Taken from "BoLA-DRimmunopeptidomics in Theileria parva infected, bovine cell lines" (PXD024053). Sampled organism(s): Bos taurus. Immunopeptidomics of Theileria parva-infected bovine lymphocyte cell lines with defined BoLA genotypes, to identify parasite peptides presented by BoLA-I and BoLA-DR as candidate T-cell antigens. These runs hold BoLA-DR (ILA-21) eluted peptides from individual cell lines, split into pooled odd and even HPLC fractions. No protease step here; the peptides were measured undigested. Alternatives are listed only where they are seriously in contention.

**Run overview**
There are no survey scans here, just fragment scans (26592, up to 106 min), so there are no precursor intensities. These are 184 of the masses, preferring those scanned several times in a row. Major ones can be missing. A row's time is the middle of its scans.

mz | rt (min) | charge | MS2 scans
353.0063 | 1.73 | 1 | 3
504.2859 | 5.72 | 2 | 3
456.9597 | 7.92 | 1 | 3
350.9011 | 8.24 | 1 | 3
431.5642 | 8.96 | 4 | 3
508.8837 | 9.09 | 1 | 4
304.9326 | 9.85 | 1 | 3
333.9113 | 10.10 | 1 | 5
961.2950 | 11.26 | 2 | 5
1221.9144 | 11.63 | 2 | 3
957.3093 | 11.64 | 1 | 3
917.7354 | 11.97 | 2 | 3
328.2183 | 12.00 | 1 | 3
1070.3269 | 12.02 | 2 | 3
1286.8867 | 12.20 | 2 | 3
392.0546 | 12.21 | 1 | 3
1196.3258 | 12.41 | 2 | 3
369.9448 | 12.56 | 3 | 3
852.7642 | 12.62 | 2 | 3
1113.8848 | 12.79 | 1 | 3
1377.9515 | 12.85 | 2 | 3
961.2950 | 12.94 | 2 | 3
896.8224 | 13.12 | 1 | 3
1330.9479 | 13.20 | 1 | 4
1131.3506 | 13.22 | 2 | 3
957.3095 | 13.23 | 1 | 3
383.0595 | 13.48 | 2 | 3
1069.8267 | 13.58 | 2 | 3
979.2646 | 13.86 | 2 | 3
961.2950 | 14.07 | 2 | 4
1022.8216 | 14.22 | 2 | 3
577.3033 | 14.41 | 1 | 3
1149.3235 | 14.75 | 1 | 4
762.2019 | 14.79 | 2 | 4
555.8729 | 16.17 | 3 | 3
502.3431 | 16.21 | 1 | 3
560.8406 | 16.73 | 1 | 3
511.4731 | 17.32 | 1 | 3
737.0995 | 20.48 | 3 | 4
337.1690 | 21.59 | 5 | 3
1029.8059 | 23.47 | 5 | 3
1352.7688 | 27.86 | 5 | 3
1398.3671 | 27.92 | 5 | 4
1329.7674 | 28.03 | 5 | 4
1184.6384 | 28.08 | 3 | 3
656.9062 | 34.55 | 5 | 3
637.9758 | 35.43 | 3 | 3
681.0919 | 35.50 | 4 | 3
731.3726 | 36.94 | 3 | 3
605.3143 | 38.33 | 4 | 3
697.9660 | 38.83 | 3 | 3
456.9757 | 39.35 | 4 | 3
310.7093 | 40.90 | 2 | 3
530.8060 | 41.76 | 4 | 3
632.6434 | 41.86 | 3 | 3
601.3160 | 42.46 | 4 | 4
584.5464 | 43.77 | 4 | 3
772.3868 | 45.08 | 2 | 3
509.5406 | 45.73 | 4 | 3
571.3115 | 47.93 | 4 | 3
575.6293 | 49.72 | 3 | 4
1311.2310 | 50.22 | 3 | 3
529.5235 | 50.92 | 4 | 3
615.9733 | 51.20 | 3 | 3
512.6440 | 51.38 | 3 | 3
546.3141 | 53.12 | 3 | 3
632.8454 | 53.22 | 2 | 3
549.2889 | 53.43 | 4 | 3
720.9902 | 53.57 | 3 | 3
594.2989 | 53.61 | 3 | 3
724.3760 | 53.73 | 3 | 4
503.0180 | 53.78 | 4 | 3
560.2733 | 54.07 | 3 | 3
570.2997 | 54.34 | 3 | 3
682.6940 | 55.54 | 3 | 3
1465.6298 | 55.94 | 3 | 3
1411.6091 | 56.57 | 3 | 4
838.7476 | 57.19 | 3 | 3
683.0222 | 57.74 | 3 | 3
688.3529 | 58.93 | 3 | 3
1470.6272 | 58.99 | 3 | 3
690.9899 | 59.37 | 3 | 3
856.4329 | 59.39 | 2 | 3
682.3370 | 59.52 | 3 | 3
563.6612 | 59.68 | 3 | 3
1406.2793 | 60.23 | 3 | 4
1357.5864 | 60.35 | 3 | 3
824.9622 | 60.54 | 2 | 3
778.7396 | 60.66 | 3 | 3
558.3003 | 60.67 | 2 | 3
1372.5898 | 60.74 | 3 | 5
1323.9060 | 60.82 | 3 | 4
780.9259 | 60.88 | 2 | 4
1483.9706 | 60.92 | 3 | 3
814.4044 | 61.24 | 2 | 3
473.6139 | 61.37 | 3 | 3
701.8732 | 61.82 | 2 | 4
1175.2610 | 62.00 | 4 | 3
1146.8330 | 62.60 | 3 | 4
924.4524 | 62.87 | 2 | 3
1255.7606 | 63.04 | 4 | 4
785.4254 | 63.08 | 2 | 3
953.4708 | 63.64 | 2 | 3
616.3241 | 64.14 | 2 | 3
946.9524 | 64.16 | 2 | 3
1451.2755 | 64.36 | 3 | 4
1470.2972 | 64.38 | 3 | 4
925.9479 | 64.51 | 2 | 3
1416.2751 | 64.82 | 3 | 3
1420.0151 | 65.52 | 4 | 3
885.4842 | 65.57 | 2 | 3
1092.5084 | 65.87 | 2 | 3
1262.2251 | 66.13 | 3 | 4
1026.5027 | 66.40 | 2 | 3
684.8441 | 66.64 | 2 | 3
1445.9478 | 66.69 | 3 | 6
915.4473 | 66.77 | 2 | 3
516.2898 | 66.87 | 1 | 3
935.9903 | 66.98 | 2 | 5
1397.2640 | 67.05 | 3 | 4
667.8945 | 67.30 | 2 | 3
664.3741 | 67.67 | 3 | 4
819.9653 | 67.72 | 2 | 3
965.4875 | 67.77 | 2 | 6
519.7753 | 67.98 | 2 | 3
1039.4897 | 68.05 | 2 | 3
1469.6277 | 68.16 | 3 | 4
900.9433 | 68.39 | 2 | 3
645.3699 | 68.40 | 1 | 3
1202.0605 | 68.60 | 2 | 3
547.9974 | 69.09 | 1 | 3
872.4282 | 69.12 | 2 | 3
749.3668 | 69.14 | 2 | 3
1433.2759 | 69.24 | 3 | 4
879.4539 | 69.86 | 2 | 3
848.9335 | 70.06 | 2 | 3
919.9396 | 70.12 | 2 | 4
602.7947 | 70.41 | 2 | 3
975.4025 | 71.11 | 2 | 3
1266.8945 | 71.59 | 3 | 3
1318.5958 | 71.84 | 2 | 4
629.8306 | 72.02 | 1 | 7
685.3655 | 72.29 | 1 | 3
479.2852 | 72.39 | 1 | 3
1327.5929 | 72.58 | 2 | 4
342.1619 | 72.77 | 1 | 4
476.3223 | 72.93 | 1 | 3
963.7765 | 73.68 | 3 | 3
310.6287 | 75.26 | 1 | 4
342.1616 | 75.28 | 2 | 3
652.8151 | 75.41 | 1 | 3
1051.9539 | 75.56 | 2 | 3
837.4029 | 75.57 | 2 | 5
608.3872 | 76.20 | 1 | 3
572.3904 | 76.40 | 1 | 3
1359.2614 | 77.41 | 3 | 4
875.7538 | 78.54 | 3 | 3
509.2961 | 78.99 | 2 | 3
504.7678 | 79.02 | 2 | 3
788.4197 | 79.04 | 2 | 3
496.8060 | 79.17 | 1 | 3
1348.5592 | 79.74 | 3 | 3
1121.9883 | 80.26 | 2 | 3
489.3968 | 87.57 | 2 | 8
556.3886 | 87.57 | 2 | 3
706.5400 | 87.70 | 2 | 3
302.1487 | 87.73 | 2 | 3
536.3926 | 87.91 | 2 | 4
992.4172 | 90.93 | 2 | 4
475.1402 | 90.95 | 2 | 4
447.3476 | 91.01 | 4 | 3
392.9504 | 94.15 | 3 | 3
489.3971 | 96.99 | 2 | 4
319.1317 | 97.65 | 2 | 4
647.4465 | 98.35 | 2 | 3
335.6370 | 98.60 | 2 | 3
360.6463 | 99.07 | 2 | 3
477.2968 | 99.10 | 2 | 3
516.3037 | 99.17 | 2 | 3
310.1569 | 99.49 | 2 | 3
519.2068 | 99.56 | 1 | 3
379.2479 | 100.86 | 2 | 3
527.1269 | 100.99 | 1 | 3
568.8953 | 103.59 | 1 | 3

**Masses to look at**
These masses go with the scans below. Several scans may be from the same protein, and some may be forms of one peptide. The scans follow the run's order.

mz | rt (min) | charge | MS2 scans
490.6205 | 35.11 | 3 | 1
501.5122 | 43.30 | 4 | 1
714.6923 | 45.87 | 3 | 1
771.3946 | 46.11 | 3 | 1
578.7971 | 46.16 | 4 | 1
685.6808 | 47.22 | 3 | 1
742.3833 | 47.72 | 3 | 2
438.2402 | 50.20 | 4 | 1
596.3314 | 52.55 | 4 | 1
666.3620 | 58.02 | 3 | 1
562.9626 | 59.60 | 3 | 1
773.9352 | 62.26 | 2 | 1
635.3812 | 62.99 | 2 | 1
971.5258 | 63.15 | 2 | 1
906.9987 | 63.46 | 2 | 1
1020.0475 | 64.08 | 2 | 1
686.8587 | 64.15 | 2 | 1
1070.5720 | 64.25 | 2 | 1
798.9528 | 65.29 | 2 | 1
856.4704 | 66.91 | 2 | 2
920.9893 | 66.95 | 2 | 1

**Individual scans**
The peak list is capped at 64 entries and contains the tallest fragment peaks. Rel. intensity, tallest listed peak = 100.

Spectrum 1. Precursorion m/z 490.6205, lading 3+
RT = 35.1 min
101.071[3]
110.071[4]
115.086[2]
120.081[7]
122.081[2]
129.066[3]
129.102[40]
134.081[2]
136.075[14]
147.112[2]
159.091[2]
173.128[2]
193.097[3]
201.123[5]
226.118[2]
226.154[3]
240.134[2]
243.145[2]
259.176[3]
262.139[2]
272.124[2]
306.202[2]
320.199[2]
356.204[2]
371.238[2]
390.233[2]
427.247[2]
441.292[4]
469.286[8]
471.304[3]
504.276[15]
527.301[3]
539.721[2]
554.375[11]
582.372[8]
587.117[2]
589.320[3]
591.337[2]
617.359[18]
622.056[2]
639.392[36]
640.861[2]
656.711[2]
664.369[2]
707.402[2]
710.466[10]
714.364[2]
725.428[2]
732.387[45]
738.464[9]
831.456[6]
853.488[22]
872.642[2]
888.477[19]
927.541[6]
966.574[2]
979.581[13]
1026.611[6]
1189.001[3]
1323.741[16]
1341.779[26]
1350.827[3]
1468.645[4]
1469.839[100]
Best match: GAARIIGVDINKDK
Probability: 99%
Peak identities: 101.071 a2, 129.066 b2, 129.102 y1-H2O, 147.112 y1, 243.145 int. NK, 262.139 y2, 272.124 int. GVD, 320.199 b7^2, 356.204 b4, 390.233 y3, 427.247 b9^2, 441.292 a5, 469.286 b5, 504.276 y4, 554.375 a6, 582.372 b6, 617.359 y5, 639.392 b7, 710.466 a8, 732.387 y6, 738.464 b8, 831.456 y7, 853.488 b9, 888.477 y8, 966.574 b10, 1323.741 b13, 1341.779 y12, 1469.839 parent

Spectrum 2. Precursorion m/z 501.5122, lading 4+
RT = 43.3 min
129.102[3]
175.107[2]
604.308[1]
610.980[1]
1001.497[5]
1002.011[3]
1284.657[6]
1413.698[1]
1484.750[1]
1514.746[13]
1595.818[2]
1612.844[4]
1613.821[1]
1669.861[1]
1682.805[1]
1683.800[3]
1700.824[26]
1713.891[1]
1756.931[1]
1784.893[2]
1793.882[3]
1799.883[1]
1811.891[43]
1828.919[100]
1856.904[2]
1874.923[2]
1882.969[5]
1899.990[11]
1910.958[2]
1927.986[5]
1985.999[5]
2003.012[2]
Best match: KWTEYRVWVRAHTDVG
Probability: 90%
Peak identities: 175.107 y2, 1002.011 parent^2, 1595.818 b12-NH3, 1612.844 b12, 1713.891 b13, 1811.891 b14-NH3, 1828.919 b14, 1856.904 y15-H2O, 1874.923 y15, 1899.990 a15, 1910.958 b15-NH3, 1927.986 b15, 2003.012 parent

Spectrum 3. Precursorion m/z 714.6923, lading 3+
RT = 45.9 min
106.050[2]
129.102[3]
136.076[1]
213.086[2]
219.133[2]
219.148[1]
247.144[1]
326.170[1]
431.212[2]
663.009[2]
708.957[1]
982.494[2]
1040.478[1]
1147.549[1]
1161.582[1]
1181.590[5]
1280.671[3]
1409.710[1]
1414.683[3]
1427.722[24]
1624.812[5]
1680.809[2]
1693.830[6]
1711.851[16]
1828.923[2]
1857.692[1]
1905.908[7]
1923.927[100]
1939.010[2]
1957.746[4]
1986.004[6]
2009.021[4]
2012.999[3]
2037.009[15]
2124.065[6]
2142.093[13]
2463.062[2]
Best match: DKKNYQGFYNRPLSPDLS
Probability: 90%
Peak identities: 106.050 y1, 136.076 imm. Y, 213.086 int. PD, 219.133 y2, 326.170 int. PDL, 431.212 y4, 1161.582 y10, 1414.683 b11, 1624.812 b13, 1693.830 b14-H2O, 1711.851 b14, 1905.908 b16-H2O, 1923.927 b16, 2009.021 y17-H2O, 2037.009 b17

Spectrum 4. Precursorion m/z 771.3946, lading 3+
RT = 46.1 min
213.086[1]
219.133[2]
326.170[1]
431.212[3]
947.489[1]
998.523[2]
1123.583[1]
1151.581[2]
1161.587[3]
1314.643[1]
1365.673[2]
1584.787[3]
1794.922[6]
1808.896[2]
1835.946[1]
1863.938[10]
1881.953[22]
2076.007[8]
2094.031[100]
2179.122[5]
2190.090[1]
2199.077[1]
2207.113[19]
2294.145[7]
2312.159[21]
Relative to scan 3, the neutral mass is about 170.11 Da heavier. The peaks in common include scan 3's y2, y4 and y10. Shifted by that mass: that scan's b11 to 1584.787 (b13 here), b13 to 1794.922 (b15 here), b14 to 1881.953 (b16 here), b16 to 2094.031 (b18 here), b17 to 2207.113 (b19 here).
Best match: LGDKKNYQGFYNRPLSPDLS
Probability: 90%
Peak identities: 213.086 int. PD, 219.133 y2, 326.170 int. PDL, 431.212 y4, 947.489 b8, 998.523 y9, 1123.583 a10, 1151.581 b10, 1161.587 y10, 1314.643 b11, 1365.673 y12, 1584.787 b13, 1794.922 b15, 1863.938 b16-H2O, 1881.953 b16, 2076.007 b18-H2O, 2094.031 b18, 2179.122 a19, 2190.090 b19-NH3, 2199.077 y19, 2207.113 b19, 2312.159 parent

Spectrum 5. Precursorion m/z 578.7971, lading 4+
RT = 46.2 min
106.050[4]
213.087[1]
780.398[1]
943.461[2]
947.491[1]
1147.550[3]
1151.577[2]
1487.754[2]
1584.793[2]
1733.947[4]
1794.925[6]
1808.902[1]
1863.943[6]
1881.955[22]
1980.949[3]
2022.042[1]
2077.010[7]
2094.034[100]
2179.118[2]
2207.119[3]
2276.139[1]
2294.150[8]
The same neutral mass as scan 4, in a different charge state and at about the same time. Shared peaks include that scan's b8, b10, b13, b15, b16, b18 and b19.
Best match: LGDKKNYQGFYNRPLSPDLS
Probability: 90%
Peak identities: 106.050 y1, 213.087 int. PD, 947.491 b8, 1151.577 b10, 1584.793 b13, 1794.925 b15, 1863.943 b16-H2O, 1881.955 b16, 2077.010 b18-NH3, 2094.034 b18, 2179.118 a19, 2207.119 b19

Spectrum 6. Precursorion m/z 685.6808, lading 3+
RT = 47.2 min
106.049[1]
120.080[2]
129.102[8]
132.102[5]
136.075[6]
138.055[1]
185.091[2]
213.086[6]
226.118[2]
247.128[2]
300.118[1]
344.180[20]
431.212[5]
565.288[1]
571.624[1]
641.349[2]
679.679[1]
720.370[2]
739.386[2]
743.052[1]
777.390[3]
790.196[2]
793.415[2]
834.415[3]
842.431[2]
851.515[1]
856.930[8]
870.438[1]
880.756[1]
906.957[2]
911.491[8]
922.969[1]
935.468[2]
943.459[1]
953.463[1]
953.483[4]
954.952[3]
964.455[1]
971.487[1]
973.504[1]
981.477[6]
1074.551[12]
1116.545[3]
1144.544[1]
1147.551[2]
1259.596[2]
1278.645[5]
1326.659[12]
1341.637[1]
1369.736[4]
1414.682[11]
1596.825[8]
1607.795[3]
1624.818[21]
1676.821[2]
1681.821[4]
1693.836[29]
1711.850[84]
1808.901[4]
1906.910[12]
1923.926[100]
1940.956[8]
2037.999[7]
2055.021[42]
Relative to scan 3, the neutral mass is about 87.03 Da lighter. Recurring here: that scan's b11, b13, b14 and b16. Shifted by that mass: scan 3's y2 to 132.102 (y1 here), y4 to 344.180 (y3 here), y10 to 1074.551 (y9 here).
Best match: DKKNYQGFYNRPLSPDL
Probability: 99%
Peak identities: 120.080 imm. F, 132.102 y1, 136.075 imm. Y, 185.091 int. SP, 213.086 int. PD, 226.118 b2-H2O, 247.128 y2, 300.118 int. SPD, 344.180 y3, 431.212 y4, 641.349 y6, 679.679 parent-H2O^3, 777.390 b6, 834.415 b7, 911.491 y8, 953.463 b16-H2O^2, 953.483 a8, 964.455 b8-NH3, 981.477 b8, 1074.551 y9, 1116.545 a9, 1144.544 b9, 1278.645 y11, 1414.682 b11, 1596.825 a13, 1607.795 b13-NH3, 1624.818 b13, 1693.836 b14-H2O, 1711.850 b14, 1808.901 b15, 1906.910 b16-NH3, 1923.926 b16, 2055.021 parent

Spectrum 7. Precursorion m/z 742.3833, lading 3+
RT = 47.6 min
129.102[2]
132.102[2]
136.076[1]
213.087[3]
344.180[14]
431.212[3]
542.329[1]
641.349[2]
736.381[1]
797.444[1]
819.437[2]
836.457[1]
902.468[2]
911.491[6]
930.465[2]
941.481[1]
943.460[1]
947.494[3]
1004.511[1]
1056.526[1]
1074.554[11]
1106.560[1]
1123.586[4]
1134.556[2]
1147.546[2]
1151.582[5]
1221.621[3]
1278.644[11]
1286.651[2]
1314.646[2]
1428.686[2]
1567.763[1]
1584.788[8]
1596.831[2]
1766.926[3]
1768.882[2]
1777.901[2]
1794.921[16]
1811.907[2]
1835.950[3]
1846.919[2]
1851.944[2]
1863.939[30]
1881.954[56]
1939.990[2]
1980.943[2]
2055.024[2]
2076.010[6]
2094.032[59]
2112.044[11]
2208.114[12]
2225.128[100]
Relative to scan 5, this peptide measures about 87.03 Da lighter. The peaks in common include scan 5's b8, b10, b13, b15, b16 and b18.
Best match: LGDKKNYQGFYNRPLSPDL
Probability: 99%
Peak identities: 132.102 y1, 136.076 imm. Y, 213.087 int. PD, 344.180 y3, 431.212 y4, 542.329 b5, 641.349 y6, 736.381 parent-H2O^3, 797.444 y7, 819.437 b7, 911.491 y8, 930.465 b8-NH3, 941.481 b16^2, 947.494 b8, 1004.511 b9, 1056.526 y18^2, 1074.554 y9, 1123.586 a10, 1134.556 b10-NH3, 1151.582 b10, 1221.621 y10, 1278.644 y11, 1286.651 a11, 1314.646 b11, 1428.686 b12, 1567.763 b13-NH3, 1584.788 b13, 1766.926 a15, 1777.901 b15-NH3, 1794.921 b15, 1811.907 y15, 1863.939 b16-H2O, 1881.954 b16, 1939.990 y16, 2055.024 y17, 2076.010 b18-H2O, 2094.032 b18, 2112.044 y18, 2225.128 parent

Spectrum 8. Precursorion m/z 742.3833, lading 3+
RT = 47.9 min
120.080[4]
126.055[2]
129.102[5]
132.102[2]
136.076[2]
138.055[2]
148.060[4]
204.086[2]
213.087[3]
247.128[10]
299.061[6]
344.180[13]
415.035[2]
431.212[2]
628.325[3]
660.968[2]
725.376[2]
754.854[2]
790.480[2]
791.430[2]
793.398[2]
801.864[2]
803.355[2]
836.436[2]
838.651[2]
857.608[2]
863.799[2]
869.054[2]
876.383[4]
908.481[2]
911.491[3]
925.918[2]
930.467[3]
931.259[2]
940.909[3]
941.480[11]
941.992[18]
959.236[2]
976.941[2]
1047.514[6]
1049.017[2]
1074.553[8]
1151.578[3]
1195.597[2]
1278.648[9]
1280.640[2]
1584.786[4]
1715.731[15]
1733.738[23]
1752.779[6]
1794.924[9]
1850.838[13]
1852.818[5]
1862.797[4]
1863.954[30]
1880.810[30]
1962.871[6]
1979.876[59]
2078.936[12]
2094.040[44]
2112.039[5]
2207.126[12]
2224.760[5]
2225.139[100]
Same precursor as scan 7 and at about the same time. Recurring here: scan 7's b18, y1, y3, y4, y8, y9, y11 and y18.
Best match: LGDKKNYQGFYNRPLSPDL
Probability: 99%
Peak identities: 120.080 imm. F, 132.102 y1, 136.076 imm. Y, 247.128 y2, 344.180 y3, 431.212 y4, 911.491 y8, 930.467 b8-NH3, 941.480 b16^2, 1047.514 b18^2, 1074.553 y9, 1151.578 b10, 1278.648 y11, 1584.786 b13, 1794.924 b15, 1863.954 b16-H2O, 2094.040 b18, 2112.039 y18, 2225.139 parent

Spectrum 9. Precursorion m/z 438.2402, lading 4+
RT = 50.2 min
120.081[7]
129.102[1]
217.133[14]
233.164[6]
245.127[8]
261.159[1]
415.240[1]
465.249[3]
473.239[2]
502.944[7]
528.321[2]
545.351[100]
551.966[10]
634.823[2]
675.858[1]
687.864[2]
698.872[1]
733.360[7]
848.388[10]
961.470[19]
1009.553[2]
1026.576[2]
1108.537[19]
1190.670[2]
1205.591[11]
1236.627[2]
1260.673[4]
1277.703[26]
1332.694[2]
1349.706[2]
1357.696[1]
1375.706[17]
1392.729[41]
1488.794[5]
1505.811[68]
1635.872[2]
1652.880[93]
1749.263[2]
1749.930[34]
Best match: PFIDSFQRVDLRTR
Probability: 90%
Peak identities: 120.081 imm. F, 217.133 a2, 233.164 int. FI-CO, 245.127 b2, 261.159 int. FI, 415.240 y3-NH3, 473.239 b4, 528.321 y4-NH3, 545.351 y4, 687.864 y11-H2O^2, 1026.576 y8-NH3, 1190.670 y9, 1205.591 b10, 1260.673 y10-NH3, 1277.703 y10, 1375.706 y11-NH3, 1392.729 y11, 1488.794 y12-NH3, 1505.811 y12, 1652.880 y13, 1749.930 parent

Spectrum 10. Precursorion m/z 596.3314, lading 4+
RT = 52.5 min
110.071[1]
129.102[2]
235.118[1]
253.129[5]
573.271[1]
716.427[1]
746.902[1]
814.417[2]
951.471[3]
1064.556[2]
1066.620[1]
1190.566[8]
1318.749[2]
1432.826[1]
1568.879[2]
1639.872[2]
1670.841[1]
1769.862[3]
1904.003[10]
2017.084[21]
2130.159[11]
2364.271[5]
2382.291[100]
Best match: RGSSAGGLQHLVSIRTAPDLLPH
Probability: 90%
Peak identities: 110.071 imm. H, 235.118 y2-H2O, 253.129 y2, 573.271 b7, 814.417 b9, 951.471 b10, 1064.556 b11, 1318.749 y12, 1568.879 y14, 1904.003 b19, 2017.084 b20, 2130.159 b21, 2382.291 parent

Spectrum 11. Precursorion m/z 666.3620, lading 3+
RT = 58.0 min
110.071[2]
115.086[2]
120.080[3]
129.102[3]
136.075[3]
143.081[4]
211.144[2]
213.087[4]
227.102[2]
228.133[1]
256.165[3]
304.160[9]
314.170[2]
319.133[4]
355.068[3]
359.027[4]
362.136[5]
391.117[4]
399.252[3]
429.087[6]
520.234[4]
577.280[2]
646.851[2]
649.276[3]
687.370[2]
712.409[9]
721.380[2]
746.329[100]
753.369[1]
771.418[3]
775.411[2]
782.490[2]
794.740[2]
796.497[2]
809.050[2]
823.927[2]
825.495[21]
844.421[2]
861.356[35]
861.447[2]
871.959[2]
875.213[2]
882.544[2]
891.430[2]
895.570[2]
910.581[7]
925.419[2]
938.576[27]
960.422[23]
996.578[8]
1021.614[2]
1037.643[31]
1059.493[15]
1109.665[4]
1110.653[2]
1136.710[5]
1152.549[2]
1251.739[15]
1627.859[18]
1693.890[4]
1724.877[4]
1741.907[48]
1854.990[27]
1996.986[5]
Best match: AALNSVRLLVVDPETDER
Probability: 99%
Peak identities: 115.086 a2, 143.081 b2, 213.087 int. DP, 227.102 int. PE, 228.133 int. LN, 256.165 b3, 304.160 y2, 314.170 int. VVD, 520.234 y4, 649.276 y5, 712.409 b7, 721.380 y12^2, 746.329 y6, 825.495 b8, 861.356 y7, 910.581 a9, 938.576 b9, 960.422 y8, 1037.643 b10, 1059.493 y9, 1136.710 b11, 1251.739 b12, 1627.859 y14, 1724.877 y15-NH3, 1741.907 y15, 1854.990 y16

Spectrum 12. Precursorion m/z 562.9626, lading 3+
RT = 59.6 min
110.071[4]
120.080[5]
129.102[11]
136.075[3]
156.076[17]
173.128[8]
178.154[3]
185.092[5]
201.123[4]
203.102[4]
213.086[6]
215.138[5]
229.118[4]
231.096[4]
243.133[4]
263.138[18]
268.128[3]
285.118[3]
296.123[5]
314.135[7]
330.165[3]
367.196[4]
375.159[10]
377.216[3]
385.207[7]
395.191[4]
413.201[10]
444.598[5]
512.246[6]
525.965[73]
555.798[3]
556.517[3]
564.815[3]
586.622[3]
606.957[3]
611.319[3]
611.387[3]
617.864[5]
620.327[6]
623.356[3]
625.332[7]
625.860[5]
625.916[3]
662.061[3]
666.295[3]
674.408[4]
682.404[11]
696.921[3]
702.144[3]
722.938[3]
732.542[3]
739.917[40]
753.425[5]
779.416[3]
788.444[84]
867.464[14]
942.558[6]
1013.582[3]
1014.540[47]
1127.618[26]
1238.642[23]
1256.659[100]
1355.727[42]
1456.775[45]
Best match: ETTVEIFNKLNLEH
Probability: 99%
Peak identities: 110.071 imm. H, 120.080 imm. F, 156.076 y1, 173.128 int. TV-CO, 201.123 int. TV, 203.102 a2, 213.086 b2-H2O, 215.138 int. EI-CO, 229.118 int. VE, 231.096 b2, 243.133 int. EI, 285.118 y2, 314.135 b3-H2O, 330.165 int. TVE, 377.216 y6^2, 413.201 b4-H2O, 512.246 y4, 555.798 y9-NH3^2, 620.327 y10-NH3^2, 625.332 y5, 753.425 y6, 779.416 y13^2, 867.464 y7, 1014.540 y8, 1127.618 y9, 1238.642 y10-H2O, 1256.659 y10, 1355.727 y11, 1456.775 y12

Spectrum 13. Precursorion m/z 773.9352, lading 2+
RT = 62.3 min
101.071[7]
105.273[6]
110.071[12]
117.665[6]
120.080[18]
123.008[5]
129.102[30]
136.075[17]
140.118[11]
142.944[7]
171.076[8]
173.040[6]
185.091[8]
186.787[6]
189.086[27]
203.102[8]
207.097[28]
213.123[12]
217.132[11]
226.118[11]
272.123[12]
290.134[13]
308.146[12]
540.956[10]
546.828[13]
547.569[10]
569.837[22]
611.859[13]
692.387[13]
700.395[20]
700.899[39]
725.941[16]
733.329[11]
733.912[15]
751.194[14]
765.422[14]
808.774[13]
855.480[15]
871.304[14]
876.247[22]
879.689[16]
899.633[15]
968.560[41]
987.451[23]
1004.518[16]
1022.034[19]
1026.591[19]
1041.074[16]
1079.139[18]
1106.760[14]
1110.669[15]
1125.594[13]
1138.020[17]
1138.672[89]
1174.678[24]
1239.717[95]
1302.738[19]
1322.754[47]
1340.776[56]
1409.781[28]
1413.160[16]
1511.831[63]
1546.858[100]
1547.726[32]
Best match: FPQNLRVIGLTTST
Probability: 99%
Peak identities: 101.071 imm. Q, 120.080 imm. F, 185.091 int. TT-H2O, 189.086 y2-H2O, 203.102 int. TT, 207.097 y2, 217.132 a2, 226.118 int. PQ, 290.134 y3-H2O, 308.146 y3, 569.837 b10^2, 611.859 b11-NH3^2, 692.387 y7, 700.395 y13^2, 765.422 parent-NH3^2, 855.480 b7, 968.560 b8, 1110.669 a10, 1138.672 b10, 1174.678 y11, 1239.717 b11, 1302.738 y12, 1322.754 b12-H2O, 1340.776 b12, 1409.781 b13-H2O, 1546.858 parent

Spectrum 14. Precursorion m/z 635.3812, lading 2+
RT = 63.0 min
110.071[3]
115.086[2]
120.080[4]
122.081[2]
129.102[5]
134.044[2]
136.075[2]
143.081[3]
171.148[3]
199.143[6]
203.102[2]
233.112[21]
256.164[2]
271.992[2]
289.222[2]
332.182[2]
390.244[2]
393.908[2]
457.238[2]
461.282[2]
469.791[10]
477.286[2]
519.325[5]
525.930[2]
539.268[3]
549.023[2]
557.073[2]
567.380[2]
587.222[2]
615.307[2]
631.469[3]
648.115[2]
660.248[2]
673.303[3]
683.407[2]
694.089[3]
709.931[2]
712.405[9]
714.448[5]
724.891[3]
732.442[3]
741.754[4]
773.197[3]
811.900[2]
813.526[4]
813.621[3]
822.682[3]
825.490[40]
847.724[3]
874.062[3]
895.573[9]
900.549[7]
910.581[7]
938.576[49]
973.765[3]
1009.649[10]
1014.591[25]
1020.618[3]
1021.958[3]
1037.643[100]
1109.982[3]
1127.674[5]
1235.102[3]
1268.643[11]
Against scan 11, the neutral mass is about 727.32 Da lighter. The peaks in common include that scan's b2, b3, b7, b8, b9 and b10. Moved by the same mass: that scan's y7 to 134.044 (y1 here), y8 to 233.112 (y2 here), y9 to 332.182 (y3 here), y14 to 900.549 (y8 here), y15 to 1014.591 (y9 here).
Best match: AALNSVRLLVVD
Probability: 99%
Peak identities: 115.086 a2, 134.044 y1, 143.081 b2, 171.148 int. VV-CO, 199.143 int. VV, 233.112 y2, 256.164 b3, 332.182 y3, 457.238 b5, 461.282 b9-NH3^2, 469.791 b9^2, 519.325 b10^2, 712.405 b7, 714.448 y6, 825.490 b8, 900.549 y8, 910.581 a9, 938.576 b9, 1009.649 a10, 1014.591 y9, 1020.618 b10-NH3, 1037.643 b10, 1127.674 y10

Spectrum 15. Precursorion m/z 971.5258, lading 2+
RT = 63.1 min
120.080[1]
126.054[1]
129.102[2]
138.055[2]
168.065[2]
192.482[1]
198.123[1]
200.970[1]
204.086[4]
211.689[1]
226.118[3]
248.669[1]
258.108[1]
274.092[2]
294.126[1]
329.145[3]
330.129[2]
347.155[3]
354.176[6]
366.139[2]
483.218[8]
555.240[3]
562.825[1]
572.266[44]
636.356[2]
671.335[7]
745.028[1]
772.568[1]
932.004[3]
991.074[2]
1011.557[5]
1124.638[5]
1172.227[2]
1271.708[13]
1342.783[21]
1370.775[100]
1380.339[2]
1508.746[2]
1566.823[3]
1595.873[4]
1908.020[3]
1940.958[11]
Best match: SSGLPRNTVVLFVPQQEA
Probability: 90%
Peak identities: 120.080 imm. F, 198.123 int. PQ-CO, 226.118 int. PQ, 258.108 int. QE, 329.145 y3-H2O, 330.129 y3-NH3, 347.155 y3, 354.176 int. PQQ, 483.218 int. PQQE, 555.240 y5-NH3, 562.825 b11^2, 572.266 y5, 636.356 b12^2, 671.335 y6, 1011.557 b10, 1124.638 b11, 1271.708 b12, 1342.783 a13, 1370.775 b13, 1595.873 b15

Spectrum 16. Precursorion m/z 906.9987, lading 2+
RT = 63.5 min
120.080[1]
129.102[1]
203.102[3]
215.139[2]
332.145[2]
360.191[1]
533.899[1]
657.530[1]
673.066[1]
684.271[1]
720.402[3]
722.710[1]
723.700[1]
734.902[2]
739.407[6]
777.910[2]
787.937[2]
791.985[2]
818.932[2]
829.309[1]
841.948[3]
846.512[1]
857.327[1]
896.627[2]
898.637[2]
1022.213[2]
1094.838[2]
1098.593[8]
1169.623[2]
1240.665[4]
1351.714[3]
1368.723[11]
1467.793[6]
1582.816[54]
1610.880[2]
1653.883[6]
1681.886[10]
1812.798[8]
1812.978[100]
Best match: [-17.0265]-QTERLKPYVAAQVDVL
Probability: 99%
Peak identities: 360.191 int. PYV, 739.407 b6, 1098.593 b9, 1169.623 b10, 1240.665 b11, 1368.723 b12, 1467.793 b13, 1582.816 b14, 1653.883 a15, 1681.886 b15, 1812.978 parent

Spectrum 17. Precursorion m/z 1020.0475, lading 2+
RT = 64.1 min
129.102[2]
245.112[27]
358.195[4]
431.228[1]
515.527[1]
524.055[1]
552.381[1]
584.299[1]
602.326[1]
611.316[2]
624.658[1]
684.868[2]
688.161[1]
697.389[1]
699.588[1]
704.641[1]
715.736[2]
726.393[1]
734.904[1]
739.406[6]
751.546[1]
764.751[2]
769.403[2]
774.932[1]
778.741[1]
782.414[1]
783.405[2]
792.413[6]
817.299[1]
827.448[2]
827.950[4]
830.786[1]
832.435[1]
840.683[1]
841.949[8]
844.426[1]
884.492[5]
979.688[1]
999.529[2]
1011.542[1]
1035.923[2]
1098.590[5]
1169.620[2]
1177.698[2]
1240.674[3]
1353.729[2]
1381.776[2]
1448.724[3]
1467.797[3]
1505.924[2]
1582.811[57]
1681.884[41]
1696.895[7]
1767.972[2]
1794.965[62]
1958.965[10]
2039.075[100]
Against scan 16, the neutral mass is about 226.10 Da heavier. The peaks in common include that scan's b6, b9, b10, b11, b13, b14 and b15.
Best match: [-17.0265]-QTERLKPYVAAQVDVLPE
Probability: 99%
Peak identities: 245.112 y2, 358.195 y3, 431.228 int. PYVA, 611.316 b5, 684.868 b12^2, 739.406 b6, 783.405 b14-NH3^2, 832.435 b15-H2O^2, 999.529 b8, 1011.542 parent-NH3^2, 1098.590 b9, 1169.620 b10, 1240.674 b11, 1467.797 b13, 1582.811 b14, 1681.884 b15, 1794.965 b16, 2039.075 parent

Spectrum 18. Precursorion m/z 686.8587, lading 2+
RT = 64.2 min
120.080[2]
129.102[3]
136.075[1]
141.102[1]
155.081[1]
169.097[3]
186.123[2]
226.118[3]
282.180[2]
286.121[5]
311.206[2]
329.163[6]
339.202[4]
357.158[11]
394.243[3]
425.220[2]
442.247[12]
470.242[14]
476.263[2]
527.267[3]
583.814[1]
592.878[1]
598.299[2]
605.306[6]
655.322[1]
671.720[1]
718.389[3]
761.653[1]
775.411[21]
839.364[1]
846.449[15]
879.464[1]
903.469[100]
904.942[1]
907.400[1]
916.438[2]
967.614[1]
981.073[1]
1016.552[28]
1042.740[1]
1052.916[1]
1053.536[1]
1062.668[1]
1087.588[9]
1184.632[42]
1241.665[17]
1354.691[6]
Best match: MGPALGAGIERMGL
Probability: 99%
Peak identities: 141.102 int. PA-CO, 155.081 int. GP, 169.097 int. PA, 226.118 int. GPA, 282.180 int. PAL, 286.121 b3, 329.163 a4, 339.202 int. GPAL, 357.158 b4, 442.247 a5, 470.242 b5, 476.263 y4, 527.267 b6, 583.814 y12-H2O^2, 598.299 b7, 605.306 y5, 655.322 b8, 718.389 y6, 775.411 y7, 846.449 y8, 903.469 y9, 1016.552 y10, 1087.588 y11, 1184.632 y12, 1241.665 y13

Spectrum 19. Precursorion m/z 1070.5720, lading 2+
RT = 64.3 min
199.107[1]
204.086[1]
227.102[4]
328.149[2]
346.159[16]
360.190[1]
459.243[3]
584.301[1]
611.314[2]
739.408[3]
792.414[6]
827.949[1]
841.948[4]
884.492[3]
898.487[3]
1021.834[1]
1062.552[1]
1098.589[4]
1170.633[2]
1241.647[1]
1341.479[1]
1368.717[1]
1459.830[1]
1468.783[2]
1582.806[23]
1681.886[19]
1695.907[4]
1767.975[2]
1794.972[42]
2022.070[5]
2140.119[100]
Relative to scan 17, the neutral mass is about 101.05 Da heavier. The peaks in common include scan 17's b5, b6, b9, b14, b15 and b16. Moved by the same mass: scan 17's y2 to 346.159 (y3 here), y3 to 459.243 (y4 here).
Best match: [-17.0265]-QTERLKPYVAAQVDVLPET
Probability: 90%
Peak identities: 199.107 int. PE-CO, 227.102 int. PE, 328.149 y3-H2O, 346.159 y3, 360.190 int. PYV, 459.243 y4, 611.314 b5, 739.408 b6, 1098.589 b9, 1368.717 b12, 1582.806 b14, 1681.886 b15, 1794.972 b16, 2140.119 parent

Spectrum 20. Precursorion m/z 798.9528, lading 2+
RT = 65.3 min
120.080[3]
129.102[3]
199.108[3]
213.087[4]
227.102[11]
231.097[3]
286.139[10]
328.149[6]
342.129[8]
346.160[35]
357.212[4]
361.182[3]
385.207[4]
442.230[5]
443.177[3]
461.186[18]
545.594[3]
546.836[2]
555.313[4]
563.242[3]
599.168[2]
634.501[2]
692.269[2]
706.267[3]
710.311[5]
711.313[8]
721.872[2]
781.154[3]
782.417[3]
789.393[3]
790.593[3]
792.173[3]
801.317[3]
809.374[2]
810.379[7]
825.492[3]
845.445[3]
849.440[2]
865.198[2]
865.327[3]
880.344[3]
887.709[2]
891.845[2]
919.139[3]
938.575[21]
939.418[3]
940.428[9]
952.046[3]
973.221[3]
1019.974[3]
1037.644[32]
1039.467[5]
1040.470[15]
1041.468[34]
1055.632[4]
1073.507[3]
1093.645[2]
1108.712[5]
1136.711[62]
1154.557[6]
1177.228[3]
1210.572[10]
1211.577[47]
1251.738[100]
Relative to scan 14, this peptide measures about 327.14 Da heavier. The peaks in common include that scan's b8, b9 and b10. Shifted by that mass: scan 14's y1 to 461.186 (y4 here).
Best match: AALNSVRLLVVDPET
Probability: 90%
Peak identities: 199.108 int. PE-CO, 213.087 int. DP, 227.102 int. PE, 231.097 y2-H2O, 328.149 y3-H2O, 342.129 int. DPE, 346.160 y3, 443.177 y4-H2O, 461.186 y4, 825.492 b8, 938.575 b9, 1037.644 b10, 1108.712 a11, 1136.711 b11, 1251.738 b12
Probable co-eluting peptide: LGDVGITEVFSDRAD (2+), giving 286.139 b3, 361.182 y3, 385.207 b4, 442.230 b5, 555.313 b6, 563.242 y5, 710.311 y6, 809.374 y7, 1039.467 y9

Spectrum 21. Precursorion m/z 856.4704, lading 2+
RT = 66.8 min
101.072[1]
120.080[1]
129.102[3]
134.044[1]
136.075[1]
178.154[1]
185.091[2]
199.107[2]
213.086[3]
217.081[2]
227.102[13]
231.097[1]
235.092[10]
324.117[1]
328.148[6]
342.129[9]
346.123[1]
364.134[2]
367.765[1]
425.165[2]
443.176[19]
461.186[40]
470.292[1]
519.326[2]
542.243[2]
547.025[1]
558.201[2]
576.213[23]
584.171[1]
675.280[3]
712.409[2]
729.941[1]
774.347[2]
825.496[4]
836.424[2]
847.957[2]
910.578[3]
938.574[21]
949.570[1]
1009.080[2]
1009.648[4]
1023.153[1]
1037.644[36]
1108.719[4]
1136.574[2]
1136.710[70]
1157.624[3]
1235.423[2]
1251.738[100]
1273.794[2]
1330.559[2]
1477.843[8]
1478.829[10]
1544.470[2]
Compared with scan 20, the neutral mass is about 115.04 Da heavier. Recurring here: that scan's b8, b9, b10, b11 and b12. Moved by the same mass: that scan's y3 to 461.186 (y4 here), y4 to 576.213 (y5 here).
Best match: AALNSVRLLVVDPETD
Probability: 99%
Peak identities: 134.044 y1, 185.091 int. DP-CO, 199.107 int. PE-CO, 213.086 int. DP, 217.081 y2-H2O, 227.102 int. PE, 231.097 int. ET, 235.092 y2, 324.117 int. DPE-H2O, 328.148 int. PET, 342.129 int. DPE, 346.123 y3-H2O, 364.134 y3, 443.176 y4-H2O, 461.186 y4, 519.326 b10^2, 558.201 y5-H2O, 576.213 y5, 675.280 y6, 712.409 b7, 774.347 y7, 825.496 b8, 847.957 parent-NH3^2, 910.578 a9, 938.574 b9, 1009.648 a10, 1037.644 b10, 1108.719 a11, 1136.710 b11, 1251.738 b12, 1477.843 b14

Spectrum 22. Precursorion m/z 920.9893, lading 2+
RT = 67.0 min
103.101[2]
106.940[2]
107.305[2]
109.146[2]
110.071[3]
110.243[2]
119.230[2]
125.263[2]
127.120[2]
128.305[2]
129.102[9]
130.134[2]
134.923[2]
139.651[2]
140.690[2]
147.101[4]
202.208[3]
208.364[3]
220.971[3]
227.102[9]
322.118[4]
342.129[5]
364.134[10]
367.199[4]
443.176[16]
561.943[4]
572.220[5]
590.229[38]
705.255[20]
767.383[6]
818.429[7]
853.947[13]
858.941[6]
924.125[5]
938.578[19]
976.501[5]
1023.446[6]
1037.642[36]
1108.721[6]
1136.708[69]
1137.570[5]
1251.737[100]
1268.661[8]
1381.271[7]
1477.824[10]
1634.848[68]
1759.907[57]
Compared with scan 21, this peptide measures about 129.04 Da heavier. The peaks in common include scan 21's b9, b10, b11, b12 and b14. Moved by the same mass: that scan's y2 to 364.134 (y3 here), y4 to 590.229 (y5 here), y5 to 705.255 (y6 here).
Best match: AALNSVRLLVVDPETDE
Probability: 90%
Peak identities: 227.102 int. PE, 342.129 int. DPE, 364.134 y3, 443.176 int. DPET, 572.220 y5-H2O, 590.229 y5, 705.255 y6, 938.578 b9, 1037.642 b10, 1108.721 a11, 1136.708 b11, 1251.737 b12, 1477.824 b14

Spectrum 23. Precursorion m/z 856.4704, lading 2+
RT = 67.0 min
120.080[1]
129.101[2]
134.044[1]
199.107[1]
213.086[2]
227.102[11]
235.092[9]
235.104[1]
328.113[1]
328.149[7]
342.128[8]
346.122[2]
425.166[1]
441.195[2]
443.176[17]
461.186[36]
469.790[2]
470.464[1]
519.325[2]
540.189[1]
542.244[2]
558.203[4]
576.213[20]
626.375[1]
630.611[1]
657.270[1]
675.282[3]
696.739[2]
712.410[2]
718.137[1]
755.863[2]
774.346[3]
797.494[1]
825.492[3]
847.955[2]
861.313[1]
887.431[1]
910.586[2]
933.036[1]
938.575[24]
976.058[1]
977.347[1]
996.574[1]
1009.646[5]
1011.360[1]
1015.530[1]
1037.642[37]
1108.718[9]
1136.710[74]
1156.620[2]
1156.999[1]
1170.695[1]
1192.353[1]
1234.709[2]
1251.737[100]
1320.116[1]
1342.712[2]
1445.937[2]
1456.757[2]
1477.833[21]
The same precursor as scan 21 and at about the same time. Shared peaks include scan 21's b12, b14, y1, y2, y4, y5, y6 and y7.
Best match: AALNSVRLLVVDPETD
Probability: 99%
Peak identities: 134.044 y1, 199.107 int. PE-CO, 213.086 int. DP, 227.102 int. PE, 235.092 y2, 328.149 int. PET, 342.128 int. DPE, 346.122 y3-H2O, 441.195 int. VDPE, 443.176 y4-H2O, 461.186 y4, 469.790 b9^2, 519.325 b10^2, 558.203 y5-H2O, 576.213 y5, 626.375 b12^2, 657.270 y6-H2O, 675.282 y6, 712.410 b7, 774.346 y7, 797.494 a8, 825.492 b8, 847.955 parent-NH3^2, 887.431 y8, 910.586 a9, 938.575 b9, 1009.646 a10, 1037.642 b10, 1108.718 a11, 1136.710 b11, 1156.620 y10, 1234.709 b12-NH3, 1251.737 b12, 1342.712 y12, 1456.757 y13, 1477.833 b14

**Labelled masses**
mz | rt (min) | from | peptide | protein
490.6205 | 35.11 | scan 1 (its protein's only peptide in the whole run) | GAARIIGVDINKDK | ADH5 (rests on one peptide)
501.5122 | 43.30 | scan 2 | KWTEYRVWVRAHTDVG | PTPRF
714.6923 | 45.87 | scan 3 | DKKNYQGFYNRPLSPDLS | PTPRF
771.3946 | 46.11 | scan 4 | LGDKKNYQGFYNRPLSPDLS | PTPRF
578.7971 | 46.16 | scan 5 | LGDKKNYQGFYNRPLSPDLS | PTPRF
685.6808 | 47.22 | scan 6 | DKKNYQGFYNRPLSPDL | PTPRF
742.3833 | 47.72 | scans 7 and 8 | LGDKKNYQGFYNRPLSPDL | PTPRF
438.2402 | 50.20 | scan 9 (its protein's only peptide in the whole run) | PFIDSFQRVDLRTR | STOML1 (rests on one peptide)
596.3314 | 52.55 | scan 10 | RGSSAGGLQHLVSIRTAPDLLPH | PTPRF
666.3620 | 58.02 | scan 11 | AALNSVRLLVVDPETDER | NHERF1
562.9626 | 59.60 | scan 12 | ETTVEIFNKLNLEH | VPS35
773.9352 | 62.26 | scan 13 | FPQNLRVIGLTTST | PTPRF
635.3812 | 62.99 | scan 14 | AALNSVRLLVVD | NHERF1
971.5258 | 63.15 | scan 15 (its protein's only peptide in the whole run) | SSGLPRNTVVLFVPQQEA | STOML2 (rests on one peptide)
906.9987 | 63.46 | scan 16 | [-17.0265]-QTERLKPYVAAQVDVL | PTPRF
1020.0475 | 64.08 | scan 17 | [-17.0265]-QTERLKPYVAAQVDVLPE | PTPRF
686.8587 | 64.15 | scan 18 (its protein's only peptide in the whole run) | MGPALGAGIERMGL | HNRNPM (rests on one peptide)
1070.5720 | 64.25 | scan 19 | [-17.0265]-QTERLKPYVAAQVDVLPET | PTPRF
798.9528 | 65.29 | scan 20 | AALNSVRLLVVDPET | NHERF1
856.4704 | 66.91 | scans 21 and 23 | AALNSVRLLVVDPETD | NHERF1
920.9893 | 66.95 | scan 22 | AALNSVRLLVVDPETDE | NHERF1

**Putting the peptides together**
- Scans 2, 3, 4, 5, 6, 7, 8, 10, 13, 16, 17 and 19: 10 peptides of Receptor-type tyrosine-protein phosphatase F (PTPRF, A7MBJ4). These scans cover residues 676-691, 909-922, 1071-1093, 1170-1188 and 1191-1210 of its 1898 residues.
- Scans 11, 14, 20, 21, 22 and 23: 5 peptides of Na(+)/H(+) exchange regulatory cofactor NHE-RF1 (NHERF1, Q3SZK8). These scans cover residues 81-98 of its 368 residues.